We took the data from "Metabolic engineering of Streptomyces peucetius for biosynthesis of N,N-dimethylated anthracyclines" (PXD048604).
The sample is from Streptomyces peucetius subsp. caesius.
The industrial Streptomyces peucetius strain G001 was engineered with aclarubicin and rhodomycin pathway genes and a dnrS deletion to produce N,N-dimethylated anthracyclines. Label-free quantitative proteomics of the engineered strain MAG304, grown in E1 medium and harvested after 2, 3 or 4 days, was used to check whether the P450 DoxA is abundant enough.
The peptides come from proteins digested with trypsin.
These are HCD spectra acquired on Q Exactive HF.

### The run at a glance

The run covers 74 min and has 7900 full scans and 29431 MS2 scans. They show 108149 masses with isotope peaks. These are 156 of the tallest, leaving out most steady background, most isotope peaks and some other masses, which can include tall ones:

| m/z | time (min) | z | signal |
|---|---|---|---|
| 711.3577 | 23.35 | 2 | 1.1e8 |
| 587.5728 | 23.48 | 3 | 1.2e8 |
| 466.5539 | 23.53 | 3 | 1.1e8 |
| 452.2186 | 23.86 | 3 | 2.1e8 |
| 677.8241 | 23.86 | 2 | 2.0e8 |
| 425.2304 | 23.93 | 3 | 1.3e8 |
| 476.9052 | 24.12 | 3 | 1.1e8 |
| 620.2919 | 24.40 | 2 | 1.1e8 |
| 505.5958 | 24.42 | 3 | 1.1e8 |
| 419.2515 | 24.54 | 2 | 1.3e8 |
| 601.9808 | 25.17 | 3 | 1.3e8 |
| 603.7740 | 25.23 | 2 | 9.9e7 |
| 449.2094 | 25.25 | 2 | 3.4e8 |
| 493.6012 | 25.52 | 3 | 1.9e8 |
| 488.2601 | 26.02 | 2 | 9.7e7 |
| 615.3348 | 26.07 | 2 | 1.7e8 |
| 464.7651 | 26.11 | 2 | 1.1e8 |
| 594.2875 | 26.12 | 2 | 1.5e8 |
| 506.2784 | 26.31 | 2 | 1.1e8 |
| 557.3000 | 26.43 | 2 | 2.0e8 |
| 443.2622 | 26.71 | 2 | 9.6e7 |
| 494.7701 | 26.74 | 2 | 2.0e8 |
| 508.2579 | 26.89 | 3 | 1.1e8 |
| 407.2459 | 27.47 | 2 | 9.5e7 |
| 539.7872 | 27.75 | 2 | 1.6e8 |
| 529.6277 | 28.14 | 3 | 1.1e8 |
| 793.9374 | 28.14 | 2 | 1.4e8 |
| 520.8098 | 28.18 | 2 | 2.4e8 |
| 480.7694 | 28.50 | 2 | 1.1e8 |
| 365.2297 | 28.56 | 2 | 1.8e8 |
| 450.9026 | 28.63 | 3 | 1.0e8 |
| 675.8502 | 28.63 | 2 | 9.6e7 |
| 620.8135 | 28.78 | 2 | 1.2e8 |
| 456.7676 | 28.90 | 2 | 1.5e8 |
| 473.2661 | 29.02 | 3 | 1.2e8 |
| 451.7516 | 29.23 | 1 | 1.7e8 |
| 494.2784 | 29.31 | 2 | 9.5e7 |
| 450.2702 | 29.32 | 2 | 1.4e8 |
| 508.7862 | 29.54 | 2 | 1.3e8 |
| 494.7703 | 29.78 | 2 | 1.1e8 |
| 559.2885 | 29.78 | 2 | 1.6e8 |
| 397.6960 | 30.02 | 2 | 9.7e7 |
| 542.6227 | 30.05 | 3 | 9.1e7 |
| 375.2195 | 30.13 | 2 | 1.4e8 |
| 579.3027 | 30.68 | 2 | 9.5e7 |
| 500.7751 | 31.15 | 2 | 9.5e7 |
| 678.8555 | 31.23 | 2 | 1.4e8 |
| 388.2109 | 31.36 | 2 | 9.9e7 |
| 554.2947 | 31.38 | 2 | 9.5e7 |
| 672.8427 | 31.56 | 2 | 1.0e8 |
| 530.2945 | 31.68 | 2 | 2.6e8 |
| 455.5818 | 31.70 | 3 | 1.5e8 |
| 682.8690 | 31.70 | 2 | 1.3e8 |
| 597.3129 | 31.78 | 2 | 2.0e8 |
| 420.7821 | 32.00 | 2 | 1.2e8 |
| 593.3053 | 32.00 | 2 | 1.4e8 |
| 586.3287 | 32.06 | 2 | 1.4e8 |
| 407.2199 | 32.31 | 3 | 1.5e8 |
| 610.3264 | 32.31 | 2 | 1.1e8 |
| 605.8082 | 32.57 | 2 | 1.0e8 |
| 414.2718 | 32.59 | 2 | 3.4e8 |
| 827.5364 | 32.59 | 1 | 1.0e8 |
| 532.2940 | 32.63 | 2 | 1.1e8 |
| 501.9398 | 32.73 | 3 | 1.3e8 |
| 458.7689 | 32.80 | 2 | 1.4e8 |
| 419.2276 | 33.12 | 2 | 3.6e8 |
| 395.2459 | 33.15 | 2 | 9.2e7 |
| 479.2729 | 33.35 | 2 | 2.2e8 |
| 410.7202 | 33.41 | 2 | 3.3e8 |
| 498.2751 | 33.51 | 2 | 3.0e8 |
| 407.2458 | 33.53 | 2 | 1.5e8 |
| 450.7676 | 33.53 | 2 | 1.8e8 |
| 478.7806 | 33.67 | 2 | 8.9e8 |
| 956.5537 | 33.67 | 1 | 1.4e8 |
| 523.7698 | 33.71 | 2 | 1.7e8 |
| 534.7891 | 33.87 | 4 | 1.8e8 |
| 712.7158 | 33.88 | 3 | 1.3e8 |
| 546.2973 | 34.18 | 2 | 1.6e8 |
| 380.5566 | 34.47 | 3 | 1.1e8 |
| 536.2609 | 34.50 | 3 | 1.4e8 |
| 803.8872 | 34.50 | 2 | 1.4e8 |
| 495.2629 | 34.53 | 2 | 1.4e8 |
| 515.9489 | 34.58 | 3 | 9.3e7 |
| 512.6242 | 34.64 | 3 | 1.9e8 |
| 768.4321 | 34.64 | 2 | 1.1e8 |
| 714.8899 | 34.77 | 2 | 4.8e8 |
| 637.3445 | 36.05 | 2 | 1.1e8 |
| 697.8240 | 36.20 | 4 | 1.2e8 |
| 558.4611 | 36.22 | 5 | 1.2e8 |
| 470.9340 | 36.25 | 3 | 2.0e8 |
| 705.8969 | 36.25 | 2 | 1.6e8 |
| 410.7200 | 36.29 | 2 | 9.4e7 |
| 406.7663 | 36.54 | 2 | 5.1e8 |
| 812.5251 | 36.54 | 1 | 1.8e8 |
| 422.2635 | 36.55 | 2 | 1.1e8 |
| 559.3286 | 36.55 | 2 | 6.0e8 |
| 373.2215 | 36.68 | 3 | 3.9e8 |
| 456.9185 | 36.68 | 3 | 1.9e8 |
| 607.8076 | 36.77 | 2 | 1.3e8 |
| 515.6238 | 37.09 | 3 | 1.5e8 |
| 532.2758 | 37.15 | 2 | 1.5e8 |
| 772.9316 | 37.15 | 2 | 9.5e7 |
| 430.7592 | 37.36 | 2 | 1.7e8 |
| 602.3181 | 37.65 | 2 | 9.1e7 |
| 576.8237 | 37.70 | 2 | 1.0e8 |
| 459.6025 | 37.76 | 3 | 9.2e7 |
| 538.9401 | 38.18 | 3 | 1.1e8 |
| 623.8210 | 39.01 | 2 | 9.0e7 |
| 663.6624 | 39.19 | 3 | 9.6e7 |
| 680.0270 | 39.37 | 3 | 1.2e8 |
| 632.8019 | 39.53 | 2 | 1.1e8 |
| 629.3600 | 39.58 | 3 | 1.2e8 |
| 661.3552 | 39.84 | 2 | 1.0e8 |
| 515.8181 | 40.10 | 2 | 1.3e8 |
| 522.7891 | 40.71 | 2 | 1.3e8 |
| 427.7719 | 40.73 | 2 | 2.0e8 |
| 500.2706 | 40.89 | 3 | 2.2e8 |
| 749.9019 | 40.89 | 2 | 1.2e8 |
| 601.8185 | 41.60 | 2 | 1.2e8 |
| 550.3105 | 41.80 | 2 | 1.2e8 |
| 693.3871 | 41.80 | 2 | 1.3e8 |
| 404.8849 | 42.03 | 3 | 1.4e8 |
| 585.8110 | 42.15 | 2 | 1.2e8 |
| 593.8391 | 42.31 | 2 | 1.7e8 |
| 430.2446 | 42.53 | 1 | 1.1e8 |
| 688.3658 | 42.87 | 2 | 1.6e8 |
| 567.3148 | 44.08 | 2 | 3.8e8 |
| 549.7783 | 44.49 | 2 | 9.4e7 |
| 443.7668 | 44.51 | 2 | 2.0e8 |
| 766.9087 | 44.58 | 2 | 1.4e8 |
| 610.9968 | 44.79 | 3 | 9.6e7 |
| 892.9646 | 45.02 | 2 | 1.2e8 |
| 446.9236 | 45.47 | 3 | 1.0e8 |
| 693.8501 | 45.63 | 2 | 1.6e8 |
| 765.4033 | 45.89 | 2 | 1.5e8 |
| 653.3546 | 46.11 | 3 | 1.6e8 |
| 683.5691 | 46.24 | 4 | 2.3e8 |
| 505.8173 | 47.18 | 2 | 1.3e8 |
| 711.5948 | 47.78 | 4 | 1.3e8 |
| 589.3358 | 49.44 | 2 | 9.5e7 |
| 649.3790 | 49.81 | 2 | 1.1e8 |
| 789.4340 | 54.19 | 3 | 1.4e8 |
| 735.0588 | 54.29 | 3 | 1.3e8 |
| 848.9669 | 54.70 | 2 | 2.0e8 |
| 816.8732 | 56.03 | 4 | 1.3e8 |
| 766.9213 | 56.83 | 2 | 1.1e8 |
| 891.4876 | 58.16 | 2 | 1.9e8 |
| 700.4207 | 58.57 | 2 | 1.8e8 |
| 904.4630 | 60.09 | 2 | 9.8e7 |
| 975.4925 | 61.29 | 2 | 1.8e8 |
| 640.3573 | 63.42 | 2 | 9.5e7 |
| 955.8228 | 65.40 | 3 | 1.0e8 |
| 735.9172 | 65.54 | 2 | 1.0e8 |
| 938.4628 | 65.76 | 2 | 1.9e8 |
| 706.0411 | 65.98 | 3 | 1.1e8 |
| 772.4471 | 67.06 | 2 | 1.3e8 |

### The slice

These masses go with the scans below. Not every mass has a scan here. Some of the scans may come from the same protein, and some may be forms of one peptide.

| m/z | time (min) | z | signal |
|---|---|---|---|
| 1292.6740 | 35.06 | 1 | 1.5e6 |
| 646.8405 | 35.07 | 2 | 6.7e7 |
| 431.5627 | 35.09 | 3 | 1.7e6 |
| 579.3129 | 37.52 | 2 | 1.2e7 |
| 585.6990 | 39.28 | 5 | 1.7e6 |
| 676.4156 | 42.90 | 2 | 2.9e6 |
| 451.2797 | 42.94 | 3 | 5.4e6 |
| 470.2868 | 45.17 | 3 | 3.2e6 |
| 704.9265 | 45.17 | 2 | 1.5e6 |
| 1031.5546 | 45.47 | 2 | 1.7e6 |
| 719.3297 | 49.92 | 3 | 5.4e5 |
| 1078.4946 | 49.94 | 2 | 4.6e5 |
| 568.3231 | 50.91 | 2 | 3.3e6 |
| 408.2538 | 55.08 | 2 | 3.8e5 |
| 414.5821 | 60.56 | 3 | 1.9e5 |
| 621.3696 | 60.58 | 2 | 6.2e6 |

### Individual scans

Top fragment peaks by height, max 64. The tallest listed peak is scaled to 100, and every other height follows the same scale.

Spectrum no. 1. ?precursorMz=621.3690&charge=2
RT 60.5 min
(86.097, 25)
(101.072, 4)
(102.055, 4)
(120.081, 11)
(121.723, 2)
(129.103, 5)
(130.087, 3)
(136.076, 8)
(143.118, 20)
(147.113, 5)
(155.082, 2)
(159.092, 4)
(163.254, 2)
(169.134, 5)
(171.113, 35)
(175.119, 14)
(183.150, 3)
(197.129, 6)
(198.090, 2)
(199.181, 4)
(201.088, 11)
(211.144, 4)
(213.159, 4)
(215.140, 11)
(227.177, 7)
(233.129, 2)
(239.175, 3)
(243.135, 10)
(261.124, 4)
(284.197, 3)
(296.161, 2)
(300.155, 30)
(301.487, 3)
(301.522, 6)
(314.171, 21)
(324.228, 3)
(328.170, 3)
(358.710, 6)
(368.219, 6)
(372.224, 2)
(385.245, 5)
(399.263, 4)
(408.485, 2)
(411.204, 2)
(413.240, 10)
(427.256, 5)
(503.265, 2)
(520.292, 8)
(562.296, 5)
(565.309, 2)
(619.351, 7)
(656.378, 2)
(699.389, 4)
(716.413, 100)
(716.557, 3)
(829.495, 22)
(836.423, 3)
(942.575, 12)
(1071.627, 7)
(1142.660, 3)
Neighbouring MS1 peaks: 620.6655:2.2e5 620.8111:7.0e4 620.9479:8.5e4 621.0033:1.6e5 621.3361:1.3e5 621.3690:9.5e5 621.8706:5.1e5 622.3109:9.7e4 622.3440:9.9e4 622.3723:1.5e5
First choice: VAELLPVMTLR (99%)
Fragment ions:
(86.097, 25) immonium L/I
(101.072, 4) unassigned
(102.055, 4) immonium E
(120.081, 11) unassigned
(121.723, 2) unassigned
(129.103, 5) unassigned
(130.087, 3) unassigned
(136.076, 8) unassigned
(143.118, 20) a2
(147.113, 5) unassigned
(155.082, 2) unassigned
(159.092, 4) unassigned
(163.254, 2) unassigned
(169.134, 5) internal-PV-CO
(171.113, 35) b2
(175.119, 14) y1
(183.150, 3) internal-LP-CO
(197.129, 6) internal-PV
(198.090, 2) unassigned
(199.181, 4) internal-LL-CO
(201.088, 11) internal-AE
(211.144, 4) internal-LP
(213.159, 4) unassigned
(215.140, 11) internal-TL
(227.177, 7) internal-LL
(233.129, 2) unassigned
(239.175, 3) unassigned
(243.135, 10) internal-EL
(261.124, 4) unassigned
(284.197, 3) unassigned
(296.161, 2) internal-AEL-H2O
(300.155, 30) b3
(301.487, 3) unassigned
(301.522, 6) unassigned
(314.171, 21) internal-AEL
(324.228, 3) internal-LLP
(328.170, 3) internal-PVM
(358.710, 6) y6++
(368.219, 6) unassigned
(372.224, 2) y3-NH3
(385.245, 5) a4
(399.263, 4) unassigned
(408.485, 2) unassigned
(411.204, 2) unassigned
(413.240, 10) b4
(427.256, 5) internal-AELL
(503.265, 2) y4-NH3
(520.292, 8) y4
(562.296, 5) unassigned
(565.309, 2) unassigned
(619.351, 7) unassigned
(656.378, 2) unassigned
(699.389, 4) y6-NH3
(716.413, 100) y6
(716.557, 3) unassigned
(829.495, 22) y7
(836.423, 3) unassigned
(942.575, 12) y8
(1071.627, 7) y9
(1142.660, 3) y10

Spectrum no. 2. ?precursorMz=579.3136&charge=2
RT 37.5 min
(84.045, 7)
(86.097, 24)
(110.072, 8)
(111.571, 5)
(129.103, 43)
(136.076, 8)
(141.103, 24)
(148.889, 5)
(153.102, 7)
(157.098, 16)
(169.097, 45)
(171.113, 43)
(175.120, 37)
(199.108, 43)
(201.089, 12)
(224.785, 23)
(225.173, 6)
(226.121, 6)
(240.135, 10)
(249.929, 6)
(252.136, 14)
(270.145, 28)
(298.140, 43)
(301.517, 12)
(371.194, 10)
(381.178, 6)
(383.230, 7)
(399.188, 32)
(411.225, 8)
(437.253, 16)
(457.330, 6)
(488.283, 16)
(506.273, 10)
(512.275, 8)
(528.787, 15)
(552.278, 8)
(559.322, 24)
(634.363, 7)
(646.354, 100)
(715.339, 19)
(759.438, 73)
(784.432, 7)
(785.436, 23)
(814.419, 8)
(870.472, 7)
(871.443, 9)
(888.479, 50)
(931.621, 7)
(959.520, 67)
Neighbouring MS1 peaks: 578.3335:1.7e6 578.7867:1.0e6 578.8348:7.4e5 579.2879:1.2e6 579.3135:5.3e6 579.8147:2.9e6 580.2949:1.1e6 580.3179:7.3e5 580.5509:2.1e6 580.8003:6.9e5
First choice: TPAEISAALER (99%)
Fragment ions:
(84.045, 7) immonium E-H2O
(86.097, 24) immonium L/I
(110.072, 8) unassigned
(111.571, 5) unassigned
(129.103, 43) unassigned
(136.076, 8) unassigned
(141.103, 24) internal-PA-CO
(148.889, 5) unassigned
(153.102, 7) unassigned
(157.098, 16) unassigned
(169.097, 45) internal-PA
(171.113, 43) a2
(175.120, 37) y1
(199.108, 43) b2
(201.089, 12) internal-AE
(224.785, 23) unassigned
(225.173, 6) unassigned
(226.121, 6) unassigned
(240.135, 10) unassigned
(249.929, 6) unassigned
(252.136, 14) b3-H2O
(270.145, 28) b3
(298.140, 43) internal-PAE
(301.517, 12) unassigned
(371.194, 10) a4
(381.178, 6) b4-H2O
(383.230, 7) unassigned
(399.188, 32) b4
(411.225, 8) internal-PAEI
(437.253, 16) unassigned
(457.330, 6) unassigned
(488.283, 16) y4
(506.273, 10) unassigned
(512.275, 8) b5
(528.787, 15) y10++
(552.278, 8) unassigned
(559.322, 24) y5
(634.363, 7) unassigned
(646.354, 100) y6
(715.339, 19) unassigned
(759.438, 73) y7
(784.432, 7) unassigned
(785.436, 23) unassigned
(814.419, 8) unassigned
(870.472, 7) y8-H2O
(871.443, 9) unassigned
(888.479, 50) y8
(931.621, 7) unassigned
(959.520, 67) y9

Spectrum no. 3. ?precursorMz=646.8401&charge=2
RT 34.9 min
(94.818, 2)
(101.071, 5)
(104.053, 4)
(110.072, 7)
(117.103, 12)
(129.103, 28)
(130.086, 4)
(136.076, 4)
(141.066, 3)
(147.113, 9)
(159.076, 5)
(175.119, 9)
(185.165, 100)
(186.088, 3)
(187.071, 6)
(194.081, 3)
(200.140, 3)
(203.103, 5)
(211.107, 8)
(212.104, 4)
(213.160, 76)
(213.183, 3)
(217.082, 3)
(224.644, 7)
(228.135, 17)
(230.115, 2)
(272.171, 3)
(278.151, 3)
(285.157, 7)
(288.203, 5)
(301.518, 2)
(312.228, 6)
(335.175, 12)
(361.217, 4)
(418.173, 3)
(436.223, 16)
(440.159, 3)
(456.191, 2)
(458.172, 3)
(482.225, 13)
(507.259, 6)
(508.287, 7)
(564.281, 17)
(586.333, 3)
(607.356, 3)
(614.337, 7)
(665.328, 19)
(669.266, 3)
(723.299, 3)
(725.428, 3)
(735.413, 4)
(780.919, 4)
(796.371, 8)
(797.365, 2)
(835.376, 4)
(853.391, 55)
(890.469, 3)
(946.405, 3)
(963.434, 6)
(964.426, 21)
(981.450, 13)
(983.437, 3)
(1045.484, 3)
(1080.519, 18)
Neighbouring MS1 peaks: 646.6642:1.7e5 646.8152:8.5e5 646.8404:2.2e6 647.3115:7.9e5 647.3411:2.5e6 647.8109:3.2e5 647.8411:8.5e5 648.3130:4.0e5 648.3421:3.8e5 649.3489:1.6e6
First choice: VIVQGMTGATGMK (99%)
Fragment ions:
(94.818, 2) unassigned
(101.071, 5) immonium Q
(104.053, 4) immonium M
(110.072, 7) unassigned
(117.103, 12) unassigned
(129.103, 28) y1-H2O
(130.086, 4) y1-NH3
(136.076, 4) unassigned
(141.066, 3) internal-TG-H2O
(147.113, 9) y1
(159.076, 5) internal-TG
(175.119, 9) unassigned
(185.165, 100) a2
(186.088, 3) internal-QG
(187.071, 6) unassigned
(194.081, 3) unassigned
(200.140, 3) internal-VQ-CO
(203.103, 5) unassigned
(211.107, 8) unassigned
(212.104, 4) internal-TGA-H2O
(213.160, 76) b2
(213.183, 3) unassigned
(217.082, 3) unassigned
(224.644, 7) unassigned
(228.135, 17) internal-VQ
(230.115, 2) internal-TGA
(272.171, 3) unassigned
(278.151, 3) y2
(285.157, 7) internal-VQG
(288.203, 5) unassigned
(301.518, 2) unassigned
(312.228, 6) b3
(335.175, 12) y3
(361.217, 4) unassigned
(418.173, 3) internal-QGMT
(436.223, 16) y4
(440.159, 3) unassigned
(456.191, 2) unassigned
(458.172, 3) unassigned
(482.225, 13) y10-H2O++
(507.259, 6) y5
(508.287, 7) unassigned
(564.281, 17) y6
(586.333, 3) unassigned
(607.356, 3) unassigned
(614.337, 7) unassigned
(665.328, 19) y7
(669.266, 3) unassigned
(723.299, 3) unassigned
(725.428, 3) unassigned
(735.413, 4) unassigned
(780.919, 4) unassigned
(796.371, 8) y8
(797.365, 2) unassigned
(835.376, 4) y9-H2O
(853.391, 55) y9
(890.469, 3) unassigned
(946.405, 3) unassigned
(963.434, 6) y10-H2O
(964.426, 21) y10-NH3
(981.450, 13) y10
(983.437, 3) unassigned
(1045.484, 3) unassigned
(1080.519, 18) y11

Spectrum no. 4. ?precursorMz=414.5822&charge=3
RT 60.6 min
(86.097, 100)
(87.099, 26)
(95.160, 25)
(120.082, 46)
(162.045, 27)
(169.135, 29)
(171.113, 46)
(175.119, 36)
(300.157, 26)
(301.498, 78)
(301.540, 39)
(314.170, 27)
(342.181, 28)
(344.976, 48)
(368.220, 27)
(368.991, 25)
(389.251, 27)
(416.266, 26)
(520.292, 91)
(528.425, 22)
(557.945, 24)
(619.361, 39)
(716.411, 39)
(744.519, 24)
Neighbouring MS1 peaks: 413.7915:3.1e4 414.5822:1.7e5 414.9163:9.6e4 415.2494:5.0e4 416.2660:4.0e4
The same neutral mass as scan 1, at another charge and at about the same time. Recurring here: scan 1's b2, b3, y1, y4 and y6.
First choice: VAELLPVMTLR (99%)
Fragment ions:
(86.097, 100) immonium L/I
(87.099, 26) unassigned
(95.160, 25) unassigned
(120.082, 46) unassigned
(162.045, 27) unassigned
(169.135, 29) unassigned
(171.113, 46) b2
(175.119, 36) y1
(300.157, 26) b3
(301.498, 78) unassigned
(301.540, 39) unassigned
(314.170, 27) internal-AEL
(342.181, 28) unassigned
(344.976, 48) unassigned
(368.220, 27) unassigned
(368.991, 25) unassigned
(389.251, 27) y3
(416.266, 26) unassigned
(520.292, 91) y4
(528.425, 22) unassigned
(557.945, 24) unassigned
(619.361, 39) y5
(716.411, 39) y6
(744.519, 24) unassigned

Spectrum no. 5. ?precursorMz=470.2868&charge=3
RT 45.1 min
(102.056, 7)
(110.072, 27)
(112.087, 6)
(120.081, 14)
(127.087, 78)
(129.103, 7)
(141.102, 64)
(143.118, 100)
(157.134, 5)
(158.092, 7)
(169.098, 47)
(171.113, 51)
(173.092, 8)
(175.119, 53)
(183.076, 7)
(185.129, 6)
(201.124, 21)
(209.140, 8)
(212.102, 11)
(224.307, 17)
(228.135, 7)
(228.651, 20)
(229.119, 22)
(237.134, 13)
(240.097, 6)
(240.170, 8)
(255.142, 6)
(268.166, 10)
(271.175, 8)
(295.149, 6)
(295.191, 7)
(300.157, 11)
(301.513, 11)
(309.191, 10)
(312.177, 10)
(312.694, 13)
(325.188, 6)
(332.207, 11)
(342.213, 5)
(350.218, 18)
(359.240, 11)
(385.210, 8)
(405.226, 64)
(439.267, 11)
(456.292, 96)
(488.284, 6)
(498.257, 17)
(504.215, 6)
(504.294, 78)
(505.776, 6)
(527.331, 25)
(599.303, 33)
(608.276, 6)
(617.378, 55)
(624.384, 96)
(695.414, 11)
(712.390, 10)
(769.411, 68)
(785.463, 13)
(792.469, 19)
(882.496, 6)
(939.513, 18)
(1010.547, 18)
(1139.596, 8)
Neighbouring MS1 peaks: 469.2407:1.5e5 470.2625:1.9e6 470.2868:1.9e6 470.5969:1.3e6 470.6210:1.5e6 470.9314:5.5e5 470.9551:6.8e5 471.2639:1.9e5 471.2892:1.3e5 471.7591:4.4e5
First choice: [Carbamidomethyl]-PLHVLPAPAPALR (70%)
Fragment ions:
(102.056, 7) unassigned
(110.072, 27) immonium H
(112.087, 6) immonium R-NH3
(120.081, 14) unassigned
(127.087, 78) a1
(129.103, 7) unassigned
(141.102, 64) internal-PA-CO
(143.118, 100) unassigned
(157.134, 5) internal-AL-CO
(158.092, 7) y1-NH3
(169.098, 47) internal-PA
(171.113, 51) unassigned
(173.092, 8) unassigned
(175.119, 53) y1
(183.076, 7) unassigned
(185.129, 6) internal-AL
(201.124, 21) unassigned
(209.140, 8) internal-HV-CO
(212.102, 11) unassigned
(224.307, 17) unassigned
(228.135, 7) unassigned
(228.651, 20) y4++
(229.119, 22) unassigned
(237.134, 13) internal-HV
(240.097, 6) unassigned
(240.170, 8) a2
(255.142, 6) unassigned
(268.166, 10) b2
(271.175, 8) y2-NH3
(295.149, 6) unassigned
(295.191, 7) unassigned
(300.157, 11) unassigned
(301.513, 11) unassigned
(309.191, 10) b5++
(312.177, 10) unassigned
(312.694, 13) y6++
(325.188, 6) unassigned
(332.207, 11) unassigned
(342.213, 5) y3-NH3
(350.218, 18) internal-LHV
(359.240, 11) y3
(385.210, 8) unassigned
(405.226, 64) b3
(439.267, 11) y4-NH3
(456.292, 96) y4
(488.284, 6) unassigned
(498.257, 17) unassigned
(504.215, 6) unassigned
(504.294, 78) b4
(505.776, 6) unassigned
(527.331, 25) y5
(599.303, 33) unassigned
(608.276, 6) unassigned
(617.378, 55) b5
(624.384, 96) y6
(695.414, 11) y7
(712.390, 10) unassigned
(769.411, 68) unassigned
(785.463, 13) b7
(792.469, 19) y8
(882.496, 6) unassigned
(939.513, 18) unassigned
(1010.547, 18) unassigned
(1139.596, 8) unassigned

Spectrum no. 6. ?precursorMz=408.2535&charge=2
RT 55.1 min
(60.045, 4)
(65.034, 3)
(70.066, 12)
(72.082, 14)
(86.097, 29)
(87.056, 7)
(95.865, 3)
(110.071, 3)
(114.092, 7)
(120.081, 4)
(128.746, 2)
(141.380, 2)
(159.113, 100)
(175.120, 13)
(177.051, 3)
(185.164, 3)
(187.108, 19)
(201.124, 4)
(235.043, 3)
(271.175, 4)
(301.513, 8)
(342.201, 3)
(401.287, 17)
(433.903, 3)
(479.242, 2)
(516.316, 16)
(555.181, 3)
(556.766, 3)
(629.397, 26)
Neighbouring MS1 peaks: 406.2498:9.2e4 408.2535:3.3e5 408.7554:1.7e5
First choice: SVLDLLR (90%)
Fragment ions:
(60.045, 4) a1
(65.034, 3) unassigned
(70.066, 12) unassigned
(72.082, 14) immonium V
(86.097, 29) immonium L/I
(87.056, 7) unassigned
(95.865, 3) unassigned
(110.071, 3) unassigned
(114.092, 7) unassigned
(120.081, 4) unassigned
(128.746, 2) unassigned
(141.380, 2) unassigned
(159.113, 100) a2
(175.120, 13) y1
(177.051, 3) unassigned
(185.164, 3) unassigned
(187.108, 19) b2
(201.124, 4) unassigned
(235.043, 3) unassigned
(271.175, 4) y2-NH3
(301.513, 8) unassigned
(342.201, 3) internal-LDL
(401.287, 17) y3
(433.903, 3) unassigned
(479.242, 2) unassigned
(516.316, 16) y4
(555.181, 3) unassigned
(556.766, 3) unassigned
(629.397, 26) y5

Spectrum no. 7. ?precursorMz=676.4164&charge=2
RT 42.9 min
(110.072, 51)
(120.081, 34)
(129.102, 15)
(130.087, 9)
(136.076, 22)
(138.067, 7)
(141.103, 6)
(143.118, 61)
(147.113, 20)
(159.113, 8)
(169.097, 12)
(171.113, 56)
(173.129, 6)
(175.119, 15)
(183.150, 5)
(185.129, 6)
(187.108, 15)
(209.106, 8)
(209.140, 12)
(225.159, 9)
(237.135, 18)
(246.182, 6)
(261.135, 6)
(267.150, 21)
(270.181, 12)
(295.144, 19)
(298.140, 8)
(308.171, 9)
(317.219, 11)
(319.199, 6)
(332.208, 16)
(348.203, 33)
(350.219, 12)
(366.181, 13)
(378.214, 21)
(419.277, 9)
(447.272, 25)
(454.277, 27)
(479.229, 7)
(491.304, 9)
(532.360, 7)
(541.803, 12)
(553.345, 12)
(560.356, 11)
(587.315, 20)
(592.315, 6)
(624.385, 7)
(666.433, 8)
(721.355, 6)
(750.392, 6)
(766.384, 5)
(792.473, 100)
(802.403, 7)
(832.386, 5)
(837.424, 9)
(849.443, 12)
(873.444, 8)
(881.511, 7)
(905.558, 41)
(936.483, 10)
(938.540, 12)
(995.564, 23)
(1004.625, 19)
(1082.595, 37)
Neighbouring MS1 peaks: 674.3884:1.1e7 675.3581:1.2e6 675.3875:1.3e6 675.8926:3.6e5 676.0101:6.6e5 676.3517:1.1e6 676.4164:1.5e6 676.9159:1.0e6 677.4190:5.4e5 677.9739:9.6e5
First choice: PLHVLPAPAPALR (90%)
Fragment ions:
(110.072, 51) immonium H
(120.081, 34) unassigned
(129.102, 15) unassigned
(130.087, 9) unassigned
(136.076, 22) unassigned
(138.067, 7) unassigned
(141.103, 6) unassigned
(143.118, 61) unassigned
(147.113, 20) unassigned
(159.113, 8) unassigned
(169.097, 12) unassigned
(171.113, 56) unassigned
(173.129, 6) unassigned
(175.119, 15) y1
(183.150, 5) a2
(185.129, 6) unassigned
(187.108, 15) unassigned
(209.106, 8) unassigned
(209.140, 12) unassigned
(225.159, 9) unassigned
(237.135, 18) unassigned
(246.182, 6) unassigned
(261.135, 6) unassigned
(267.150, 21) unassigned
(270.181, 12) unassigned
(295.144, 19) unassigned
(298.140, 8) unassigned
(308.171, 9) unassigned
(317.219, 11) unassigned
(319.199, 6) unassigned
(332.208, 16) unassigned
(348.203, 33) b3
(350.219, 12) internal-LHV
(366.181, 13) unassigned
(378.214, 21) unassigned
(419.277, 9) a4
(447.272, 25) b4
(454.277, 27) unassigned
(479.229, 7) unassigned
(491.304, 9) unassigned
(532.360, 7) a5
(541.803, 12) unassigned
(553.345, 12) unassigned
(560.356, 11) b5
(587.315, 20) unassigned
(592.315, 6) unassigned
(624.385, 7) y6
(666.433, 8) unassigned
(721.355, 6) unassigned
(750.392, 6) unassigned
(766.384, 5) unassigned
(792.473, 100) y8
(802.403, 7) unassigned
(832.386, 5) unassigned
(837.424, 9) unassigned
(849.443, 12) unassigned
(873.444, 8) unassigned
(881.511, 7) unassigned
(905.558, 41) y9
(936.483, 10) unassigned
(938.540, 12) unassigned
(995.564, 23) unassigned
(1004.625, 19) y10
(1082.595, 37) unassigned
Likely interfering peptide: FFALATNPGAQSK (2+), giving 147.113 [y1]; 295.144 [b2]; 366.181 [b3]; 587.315 [y6]; 802.403 [y8]; 873.444 [y9]

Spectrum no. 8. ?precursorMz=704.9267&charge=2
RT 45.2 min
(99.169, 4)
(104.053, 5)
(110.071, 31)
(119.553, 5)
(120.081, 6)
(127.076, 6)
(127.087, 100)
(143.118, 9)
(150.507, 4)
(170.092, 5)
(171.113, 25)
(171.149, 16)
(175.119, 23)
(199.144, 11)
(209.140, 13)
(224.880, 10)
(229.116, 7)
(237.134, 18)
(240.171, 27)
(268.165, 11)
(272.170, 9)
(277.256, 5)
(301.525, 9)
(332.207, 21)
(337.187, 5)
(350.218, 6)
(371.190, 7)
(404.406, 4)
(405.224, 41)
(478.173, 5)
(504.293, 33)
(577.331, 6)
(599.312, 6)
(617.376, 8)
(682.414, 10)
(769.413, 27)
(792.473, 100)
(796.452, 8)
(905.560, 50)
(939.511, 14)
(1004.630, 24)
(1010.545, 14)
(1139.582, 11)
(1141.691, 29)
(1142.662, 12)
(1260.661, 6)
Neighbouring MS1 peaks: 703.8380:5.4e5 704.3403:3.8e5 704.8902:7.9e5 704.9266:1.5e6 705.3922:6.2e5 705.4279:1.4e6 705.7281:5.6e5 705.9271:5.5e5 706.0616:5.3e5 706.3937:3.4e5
First choice: [Carbamidomethyl]-PLHVLPAPAPALR (35%)
Fragment ions:
(99.169, 4) unassigned
(104.053, 5) unassigned
(110.071, 31) immonium H
(119.553, 5) unassigned
(120.081, 6) unassigned
(127.076, 6) unassigned
(127.087, 100) a1
(143.118, 9) unassigned
(150.507, 4) unassigned
(170.092, 5) unassigned
(171.113, 25) unassigned
(171.149, 16) unassigned
(175.119, 23) y1
(199.144, 11) unassigned
(209.140, 13) internal-HV-CO
(224.880, 10) unassigned
(229.116, 7) unassigned
(237.134, 18) internal-HV
(240.171, 27) a2
(268.165, 11) b2
(272.170, 9) unassigned
(277.256, 5) unassigned
(301.525, 9) unassigned
(332.207, 21) unassigned
(337.187, 5) internal-PAPA
(350.218, 6) internal-LHV
(371.190, 7) unassigned
(404.406, 4) unassigned
(405.224, 41) b3
(478.173, 5) unassigned
(504.293, 33) b4
(577.331, 6) unassigned
(599.312, 6) unassigned
(617.376, 8) b5
(682.414, 10) unassigned
(769.413, 27) unassigned
(792.473, 100) y8
(796.452, 8) unassigned
(905.560, 50) y9
(939.511, 14) unassigned
(1004.630, 24) y10
(1010.545, 14) unassigned
(1139.582, 11) unassigned
(1141.691, 29) y11
(1142.662, 12) unassigned
(1260.661, 6) unassigned

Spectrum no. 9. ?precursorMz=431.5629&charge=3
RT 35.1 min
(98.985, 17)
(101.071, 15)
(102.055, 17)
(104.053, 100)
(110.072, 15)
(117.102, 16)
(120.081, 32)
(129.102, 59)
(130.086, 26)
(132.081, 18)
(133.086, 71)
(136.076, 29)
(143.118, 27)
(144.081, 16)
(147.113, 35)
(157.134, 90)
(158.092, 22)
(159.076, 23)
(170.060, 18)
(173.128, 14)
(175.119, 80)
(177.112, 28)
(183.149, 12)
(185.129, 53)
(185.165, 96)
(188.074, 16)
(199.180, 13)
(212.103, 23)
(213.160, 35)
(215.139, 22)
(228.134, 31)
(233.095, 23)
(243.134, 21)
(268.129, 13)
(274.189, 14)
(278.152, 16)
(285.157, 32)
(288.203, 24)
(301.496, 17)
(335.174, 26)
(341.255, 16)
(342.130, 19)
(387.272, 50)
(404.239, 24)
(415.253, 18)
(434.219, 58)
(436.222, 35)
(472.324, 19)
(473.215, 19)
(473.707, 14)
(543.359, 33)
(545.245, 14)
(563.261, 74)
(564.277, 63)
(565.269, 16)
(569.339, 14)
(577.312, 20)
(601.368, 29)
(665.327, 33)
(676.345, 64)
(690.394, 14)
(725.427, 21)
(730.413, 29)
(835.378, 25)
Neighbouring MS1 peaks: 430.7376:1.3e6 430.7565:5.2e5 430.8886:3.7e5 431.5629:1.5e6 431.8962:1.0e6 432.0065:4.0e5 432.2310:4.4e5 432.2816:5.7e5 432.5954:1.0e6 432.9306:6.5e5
The same neutral mass as scan 3, at another charge and at about the same time. The peaks in common include scan 3's b2, y1, y2, y3, y4, y6 and y7.
First choice: VIVQGMTGATGMK (99%)
Fragment ions:
(98.985, 17) unassigned
(101.071, 15) immonium Q
(102.055, 17) unassigned
(104.053, 100) immonium M
(110.072, 15) unassigned
(117.102, 16) unassigned
(120.081, 32) unassigned
(129.102, 59) y1-H2O
(130.086, 26) y1-NH3
(132.081, 18) unassigned
(133.086, 71) unassigned
(136.076, 29) unassigned
(143.118, 27) unassigned
(144.081, 16) unassigned
(147.113, 35) y1
(157.134, 90) unassigned
(158.092, 22) unassigned
(159.076, 23) unassigned
(170.060, 18) unassigned
(173.128, 14) unassigned
(175.119, 80) unassigned
(177.112, 28) unassigned
(183.149, 12) unassigned
(185.129, 53) unassigned
(185.165, 96) a2
(188.074, 16) unassigned
(199.180, 13) unassigned
(212.103, 23) unassigned
(213.160, 35) b2
(215.139, 22) unassigned
(228.134, 31) unassigned
(233.095, 23) unassigned
(243.134, 21) unassigned
(268.129, 13) unassigned
(274.189, 14) unassigned
(278.152, 16) y2
(285.157, 32) internal-VQG
(288.203, 24) unassigned
(301.496, 17) unassigned
(335.174, 26) y3
(341.255, 16) unassigned
(342.130, 19) unassigned
(387.272, 50) unassigned
(404.239, 24) unassigned
(415.253, 18) unassigned
(434.219, 58) unassigned
(436.222, 35) y4
(472.324, 19) unassigned
(473.215, 19) unassigned
(473.707, 14) unassigned
(543.359, 33) unassigned
(545.245, 14) unassigned
(563.261, 74) unassigned
(564.277, 63) y6
(565.269, 16) unassigned
(569.339, 14) unassigned
(577.312, 20) unassigned
(601.368, 29) unassigned
(665.327, 33) y7
(676.345, 64) unassigned
(690.394, 14) unassigned
(725.427, 21) unassigned
(730.413, 29) unassigned
(835.378, 25) y9-H2O

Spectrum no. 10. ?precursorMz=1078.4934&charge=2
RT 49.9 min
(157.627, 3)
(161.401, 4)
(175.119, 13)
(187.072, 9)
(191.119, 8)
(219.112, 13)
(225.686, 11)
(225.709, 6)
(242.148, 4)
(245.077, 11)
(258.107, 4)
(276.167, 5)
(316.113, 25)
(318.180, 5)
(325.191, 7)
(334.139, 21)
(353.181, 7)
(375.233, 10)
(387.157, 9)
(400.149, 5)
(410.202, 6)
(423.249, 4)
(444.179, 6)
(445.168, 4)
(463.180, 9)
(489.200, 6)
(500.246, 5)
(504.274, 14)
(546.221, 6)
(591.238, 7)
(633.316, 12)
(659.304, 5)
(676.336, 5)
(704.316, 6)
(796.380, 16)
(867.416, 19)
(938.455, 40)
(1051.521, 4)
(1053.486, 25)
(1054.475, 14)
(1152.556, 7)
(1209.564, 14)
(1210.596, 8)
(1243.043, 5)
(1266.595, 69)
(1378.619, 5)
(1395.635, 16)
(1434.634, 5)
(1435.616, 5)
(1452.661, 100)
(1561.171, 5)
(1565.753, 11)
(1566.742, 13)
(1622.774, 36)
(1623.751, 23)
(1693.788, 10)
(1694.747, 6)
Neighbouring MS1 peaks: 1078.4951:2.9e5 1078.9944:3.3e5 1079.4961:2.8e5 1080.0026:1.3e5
First choice: FADEAGLGEGGVDAAYEEVTR (99%)
Fragment ions:
(157.627, 3) unassigned
(161.401, 4) unassigned
(175.119, 13) y1
(187.072, 9) internal-AD
(191.119, 8) a2
(219.112, 13) b2
(225.686, 11) unassigned
(225.709, 6) unassigned
(242.148, 4) internal-AGL
(245.077, 11) internal-DE
(258.107, 4) internal-EAG
(276.167, 5) y2
(316.113, 25) internal-ADE
(318.180, 5) unassigned
(325.191, 7) unassigned
(334.139, 21) b3
(353.181, 7) unassigned
(375.233, 10) y3
(387.157, 9) unassigned
(400.149, 5) unassigned
(410.202, 6) unassigned
(423.249, 4) unassigned
(444.179, 6) unassigned
(445.168, 4) b4-H2O
(463.180, 9) b4
(489.200, 6) unassigned
(500.246, 5) unassigned
(504.274, 14) y4
(546.221, 6) unassigned
(591.238, 7) b6
(633.316, 12) y5
(659.304, 5) unassigned
(676.336, 5) unassigned
(704.316, 6) b7
(796.380, 16) y6
(867.416, 19) y7
(938.455, 40) y8
(1051.521, 4) unassigned
(1053.486, 25) y9
(1054.475, 14) unassigned
(1152.556, 7) y10
(1209.564, 14) y11
(1210.596, 8) unassigned
(1243.043, 5) unassigned
(1266.595, 69) y12
(1378.619, 5) y13-NH3
(1395.635, 16) y13
(1434.634, 5) y14-H2O
(1435.616, 5) y14-NH3
(1452.661, 100) y14
(1561.171, 5) unassigned
(1565.753, 11) y15
(1566.742, 13) unassigned
(1622.774, 36) y16
(1623.751, 23) unassigned
(1693.788, 10) y17
(1694.747, 6) unassigned

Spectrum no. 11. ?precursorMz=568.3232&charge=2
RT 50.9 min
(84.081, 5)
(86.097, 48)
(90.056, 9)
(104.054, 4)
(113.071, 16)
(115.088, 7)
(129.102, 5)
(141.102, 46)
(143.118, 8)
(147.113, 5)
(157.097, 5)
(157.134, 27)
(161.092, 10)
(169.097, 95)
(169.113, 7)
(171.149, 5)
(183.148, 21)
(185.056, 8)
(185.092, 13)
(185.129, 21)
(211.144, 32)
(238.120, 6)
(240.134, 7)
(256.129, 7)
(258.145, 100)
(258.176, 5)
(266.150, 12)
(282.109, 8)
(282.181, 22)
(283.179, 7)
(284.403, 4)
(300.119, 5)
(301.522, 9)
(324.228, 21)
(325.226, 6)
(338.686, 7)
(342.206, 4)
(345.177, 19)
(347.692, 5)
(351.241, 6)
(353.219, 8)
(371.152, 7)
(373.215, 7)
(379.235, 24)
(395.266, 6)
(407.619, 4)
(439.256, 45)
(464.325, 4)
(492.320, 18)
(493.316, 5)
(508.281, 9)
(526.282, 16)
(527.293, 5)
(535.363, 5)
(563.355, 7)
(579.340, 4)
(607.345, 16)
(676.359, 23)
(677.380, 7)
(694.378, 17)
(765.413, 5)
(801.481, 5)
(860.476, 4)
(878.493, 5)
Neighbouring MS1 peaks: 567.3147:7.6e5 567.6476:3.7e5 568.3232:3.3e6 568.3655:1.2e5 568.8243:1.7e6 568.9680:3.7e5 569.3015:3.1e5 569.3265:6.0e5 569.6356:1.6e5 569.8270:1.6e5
First choice: LAPAPLLDSPAA (99%)
Fragment ions:
(84.081, 5) unassigned
(86.097, 48) immonium L/I
(90.056, 9) y1
(104.054, 4) unassigned
(113.071, 16) unassigned
(115.088, 7) unassigned
(129.102, 5) unassigned
(141.102, 46) unassigned
(143.118, 8) unassigned
(147.113, 5) unassigned
(157.097, 5) unassigned
(157.134, 27) a2
(161.092, 10) y2
(169.097, 95) unassigned
(169.113, 7) unassigned
(171.149, 5) unassigned
(183.148, 21) unassigned
(185.056, 8) unassigned
(185.092, 13) unassigned
(185.129, 21) b2
(211.144, 32) unassigned
(238.120, 6) internal-SPA-H2O
(240.134, 7) y3-H2O
(256.129, 7) internal-SPA
(258.145, 100) y3
(258.176, 5) unassigned
(266.150, 12) internal-PAP
(282.109, 8) internal-DSP-H2O
(282.181, 22) b3
(283.179, 7) unassigned
(284.403, 4) unassigned
(300.119, 5) internal-DSP
(301.522, 9) unassigned
(324.228, 21) internal-PLL
(325.226, 6) a4
(338.686, 7) unassigned
(342.206, 4) unassigned
(345.177, 19) y4
(347.692, 5) unassigned
(351.241, 6) unassigned
(353.219, 8) b4
(371.152, 7) unassigned
(373.215, 7) unassigned
(379.235, 24) internal-PAPL
(395.266, 6) internal-APLL
(407.619, 4) unassigned
(439.256, 45) internal-PLLD
(464.325, 4) unassigned
(492.320, 18) internal-PAPLL
(493.316, 5) unassigned
(508.281, 9) unassigned
(526.282, 16) unassigned
(527.293, 5) unassigned
(535.363, 5) a6
(563.355, 7) b6
(579.340, 4) unassigned
(607.345, 16) internal-PAPLLD
(676.359, 23) unassigned
(677.380, 7) unassigned
(694.378, 17) unassigned
(765.413, 5) y8-H2O
(801.481, 5) unassigned
(860.476, 4) unassigned
(878.493, 5) b9

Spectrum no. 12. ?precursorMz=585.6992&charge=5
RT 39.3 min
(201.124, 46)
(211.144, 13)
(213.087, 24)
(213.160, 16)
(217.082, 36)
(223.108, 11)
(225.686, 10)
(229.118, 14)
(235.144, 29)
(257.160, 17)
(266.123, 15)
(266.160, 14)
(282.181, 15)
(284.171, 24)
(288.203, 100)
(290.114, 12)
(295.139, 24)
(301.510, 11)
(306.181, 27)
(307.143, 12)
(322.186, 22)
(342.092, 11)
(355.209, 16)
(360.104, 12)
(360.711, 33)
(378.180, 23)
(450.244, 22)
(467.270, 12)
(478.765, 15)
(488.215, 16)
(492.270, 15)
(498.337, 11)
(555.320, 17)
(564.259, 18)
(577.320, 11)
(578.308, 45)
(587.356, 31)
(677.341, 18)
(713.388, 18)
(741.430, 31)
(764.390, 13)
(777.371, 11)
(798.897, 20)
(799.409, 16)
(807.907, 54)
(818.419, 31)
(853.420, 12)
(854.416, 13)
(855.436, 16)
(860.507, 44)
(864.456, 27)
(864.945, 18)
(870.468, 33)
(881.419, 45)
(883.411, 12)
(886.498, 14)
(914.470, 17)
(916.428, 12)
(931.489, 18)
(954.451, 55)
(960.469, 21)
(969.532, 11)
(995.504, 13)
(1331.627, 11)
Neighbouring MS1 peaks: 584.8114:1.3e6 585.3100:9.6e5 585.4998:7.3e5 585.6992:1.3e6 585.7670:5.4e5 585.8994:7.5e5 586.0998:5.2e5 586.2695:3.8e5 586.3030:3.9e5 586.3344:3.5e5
First choice: AIHQQPDGSYVLSVDRIDTDGTTVAHK at M+1 (90%)
Fragment ions:
(201.124, 46) unassigned
(211.144, 13) unassigned
(213.087, 24) unassigned
(213.160, 16) unassigned
(217.082, 36) unassigned
(223.108, 11) unassigned
(225.686, 10) unassigned
(229.118, 14) unassigned
(235.144, 29) unassigned
(257.160, 17) unassigned
(266.123, 15) unassigned
(266.160, 14) y2-H2O
(282.181, 15) unassigned
(284.171, 24) y2
(288.203, 100) unassigned
(290.114, 12) unassigned
(295.139, 24) unassigned
(301.510, 11) unassigned
(306.181, 27) unassigned
(307.143, 12) unassigned
(322.186, 22) b3
(342.092, 11) unassigned
(355.209, 16) y3
(360.104, 12) unassigned
(360.711, 33) unassigned
(378.180, 23) unassigned
(450.244, 22) b4
(467.270, 12) unassigned
(478.765, 15) unassigned
(488.215, 16) unassigned
(492.270, 15) unassigned
(498.337, 11) unassigned
(555.320, 17) y5
(564.259, 18) unassigned
(577.320, 11) unassigned
(578.308, 45) b5
(587.356, 31) unassigned
(677.341, 18) unassigned
(713.388, 18) y7
(741.430, 31) unassigned
(764.390, 13) y14++
(777.371, 11) unassigned
(798.897, 20) y15-H2O++
(799.409, 16) unassigned
(807.907, 54) y15++
(818.419, 31) unassigned
(853.420, 12) unassigned
(854.416, 13) unassigned
(855.436, 16) y16-H2O++
(860.507, 44) unassigned
(864.456, 27) y16++
(864.945, 18) unassigned
(870.468, 33) unassigned
(881.419, 45) unassigned
(883.411, 12) unassigned
(886.498, 14) unassigned
(914.470, 17) unassigned
(916.428, 12) b9-H2O
(931.489, 18) b17-H2O++
(954.451, 55) unassigned
(960.469, 21) unassigned
(969.532, 11) unassigned
(995.504, 13) y18++
(1331.627, 11) unassigned

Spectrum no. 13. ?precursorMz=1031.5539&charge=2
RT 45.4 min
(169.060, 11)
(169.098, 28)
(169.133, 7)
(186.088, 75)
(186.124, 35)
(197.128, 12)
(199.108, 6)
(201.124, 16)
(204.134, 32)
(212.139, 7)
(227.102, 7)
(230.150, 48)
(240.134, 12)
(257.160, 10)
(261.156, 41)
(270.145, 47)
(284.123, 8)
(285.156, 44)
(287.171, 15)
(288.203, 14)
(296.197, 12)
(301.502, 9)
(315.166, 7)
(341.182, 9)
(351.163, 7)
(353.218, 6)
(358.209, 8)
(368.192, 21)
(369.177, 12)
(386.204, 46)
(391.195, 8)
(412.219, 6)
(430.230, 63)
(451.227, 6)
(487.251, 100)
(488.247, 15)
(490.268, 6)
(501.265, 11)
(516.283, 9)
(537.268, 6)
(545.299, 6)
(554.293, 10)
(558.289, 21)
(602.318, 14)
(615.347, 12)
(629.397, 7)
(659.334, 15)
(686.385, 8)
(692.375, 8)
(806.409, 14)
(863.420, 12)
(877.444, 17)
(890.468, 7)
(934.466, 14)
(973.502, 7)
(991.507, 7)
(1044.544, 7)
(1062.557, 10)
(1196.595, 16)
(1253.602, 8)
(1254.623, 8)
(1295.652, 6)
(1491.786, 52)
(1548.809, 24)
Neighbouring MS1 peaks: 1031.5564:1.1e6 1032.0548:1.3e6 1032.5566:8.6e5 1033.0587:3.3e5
First choice: unknown

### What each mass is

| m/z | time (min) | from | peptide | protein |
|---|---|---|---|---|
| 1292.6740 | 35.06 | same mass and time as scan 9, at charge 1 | VIVQGMTGATGMK | sucD |
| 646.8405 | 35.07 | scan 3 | VIVQGMTGATGMK | sucD |
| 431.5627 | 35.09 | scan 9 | VIVQGMTGATGMK | sucD |
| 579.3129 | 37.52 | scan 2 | TPAEISAALER | - |
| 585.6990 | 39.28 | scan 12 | AIHQQPDGSYVLSVDRIDTDGTTVAHK at M+1 | - |
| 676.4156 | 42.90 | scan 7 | PLHVLPAPAPALR | Secreted protein (A0ABY6I5F4) |
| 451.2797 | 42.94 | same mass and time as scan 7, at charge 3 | PLHVLPAPAPALR | Secreted protein (A0ABY6I5F4) |
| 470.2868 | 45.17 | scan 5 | [Carbamidomethyl]-PLHVLPAPAPALR (uncertain) | Secreted protein (A0ABY6I5F4), if the peptide is right |
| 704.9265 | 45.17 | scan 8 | [Carbamidomethyl]-PLHVLPAPAPALR (only a guess) | Secreted protein (A0ABY6I5F4), if the peptide is right |
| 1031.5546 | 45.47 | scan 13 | unknown | - |
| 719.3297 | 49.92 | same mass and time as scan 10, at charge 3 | FADEAGLGEGGVDAAYEEVTR | - |
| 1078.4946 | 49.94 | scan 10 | FADEAGLGEGGVDAAYEEVTR | - |
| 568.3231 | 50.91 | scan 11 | LAPAPLLDSPAA | Secreted protein (A0ABY6I5F4) |
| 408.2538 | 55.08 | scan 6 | SVLDLLR | - |
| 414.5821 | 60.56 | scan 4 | VAELLPVMTLR | Secreted protein (A0ABY6I5F4) |
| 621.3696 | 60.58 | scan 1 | VAELLPVMTLR | Secreted protein (A0ABY6I5F4) |

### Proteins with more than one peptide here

- Scans 1, 4, 7 and 11: 3 peptides of Secreted protein (OGH68_05540, A0ABY6I5F4). These scans cover residues 2-14 and 174-196 of its 196 residues. Scans 5 and 8 may belong here too.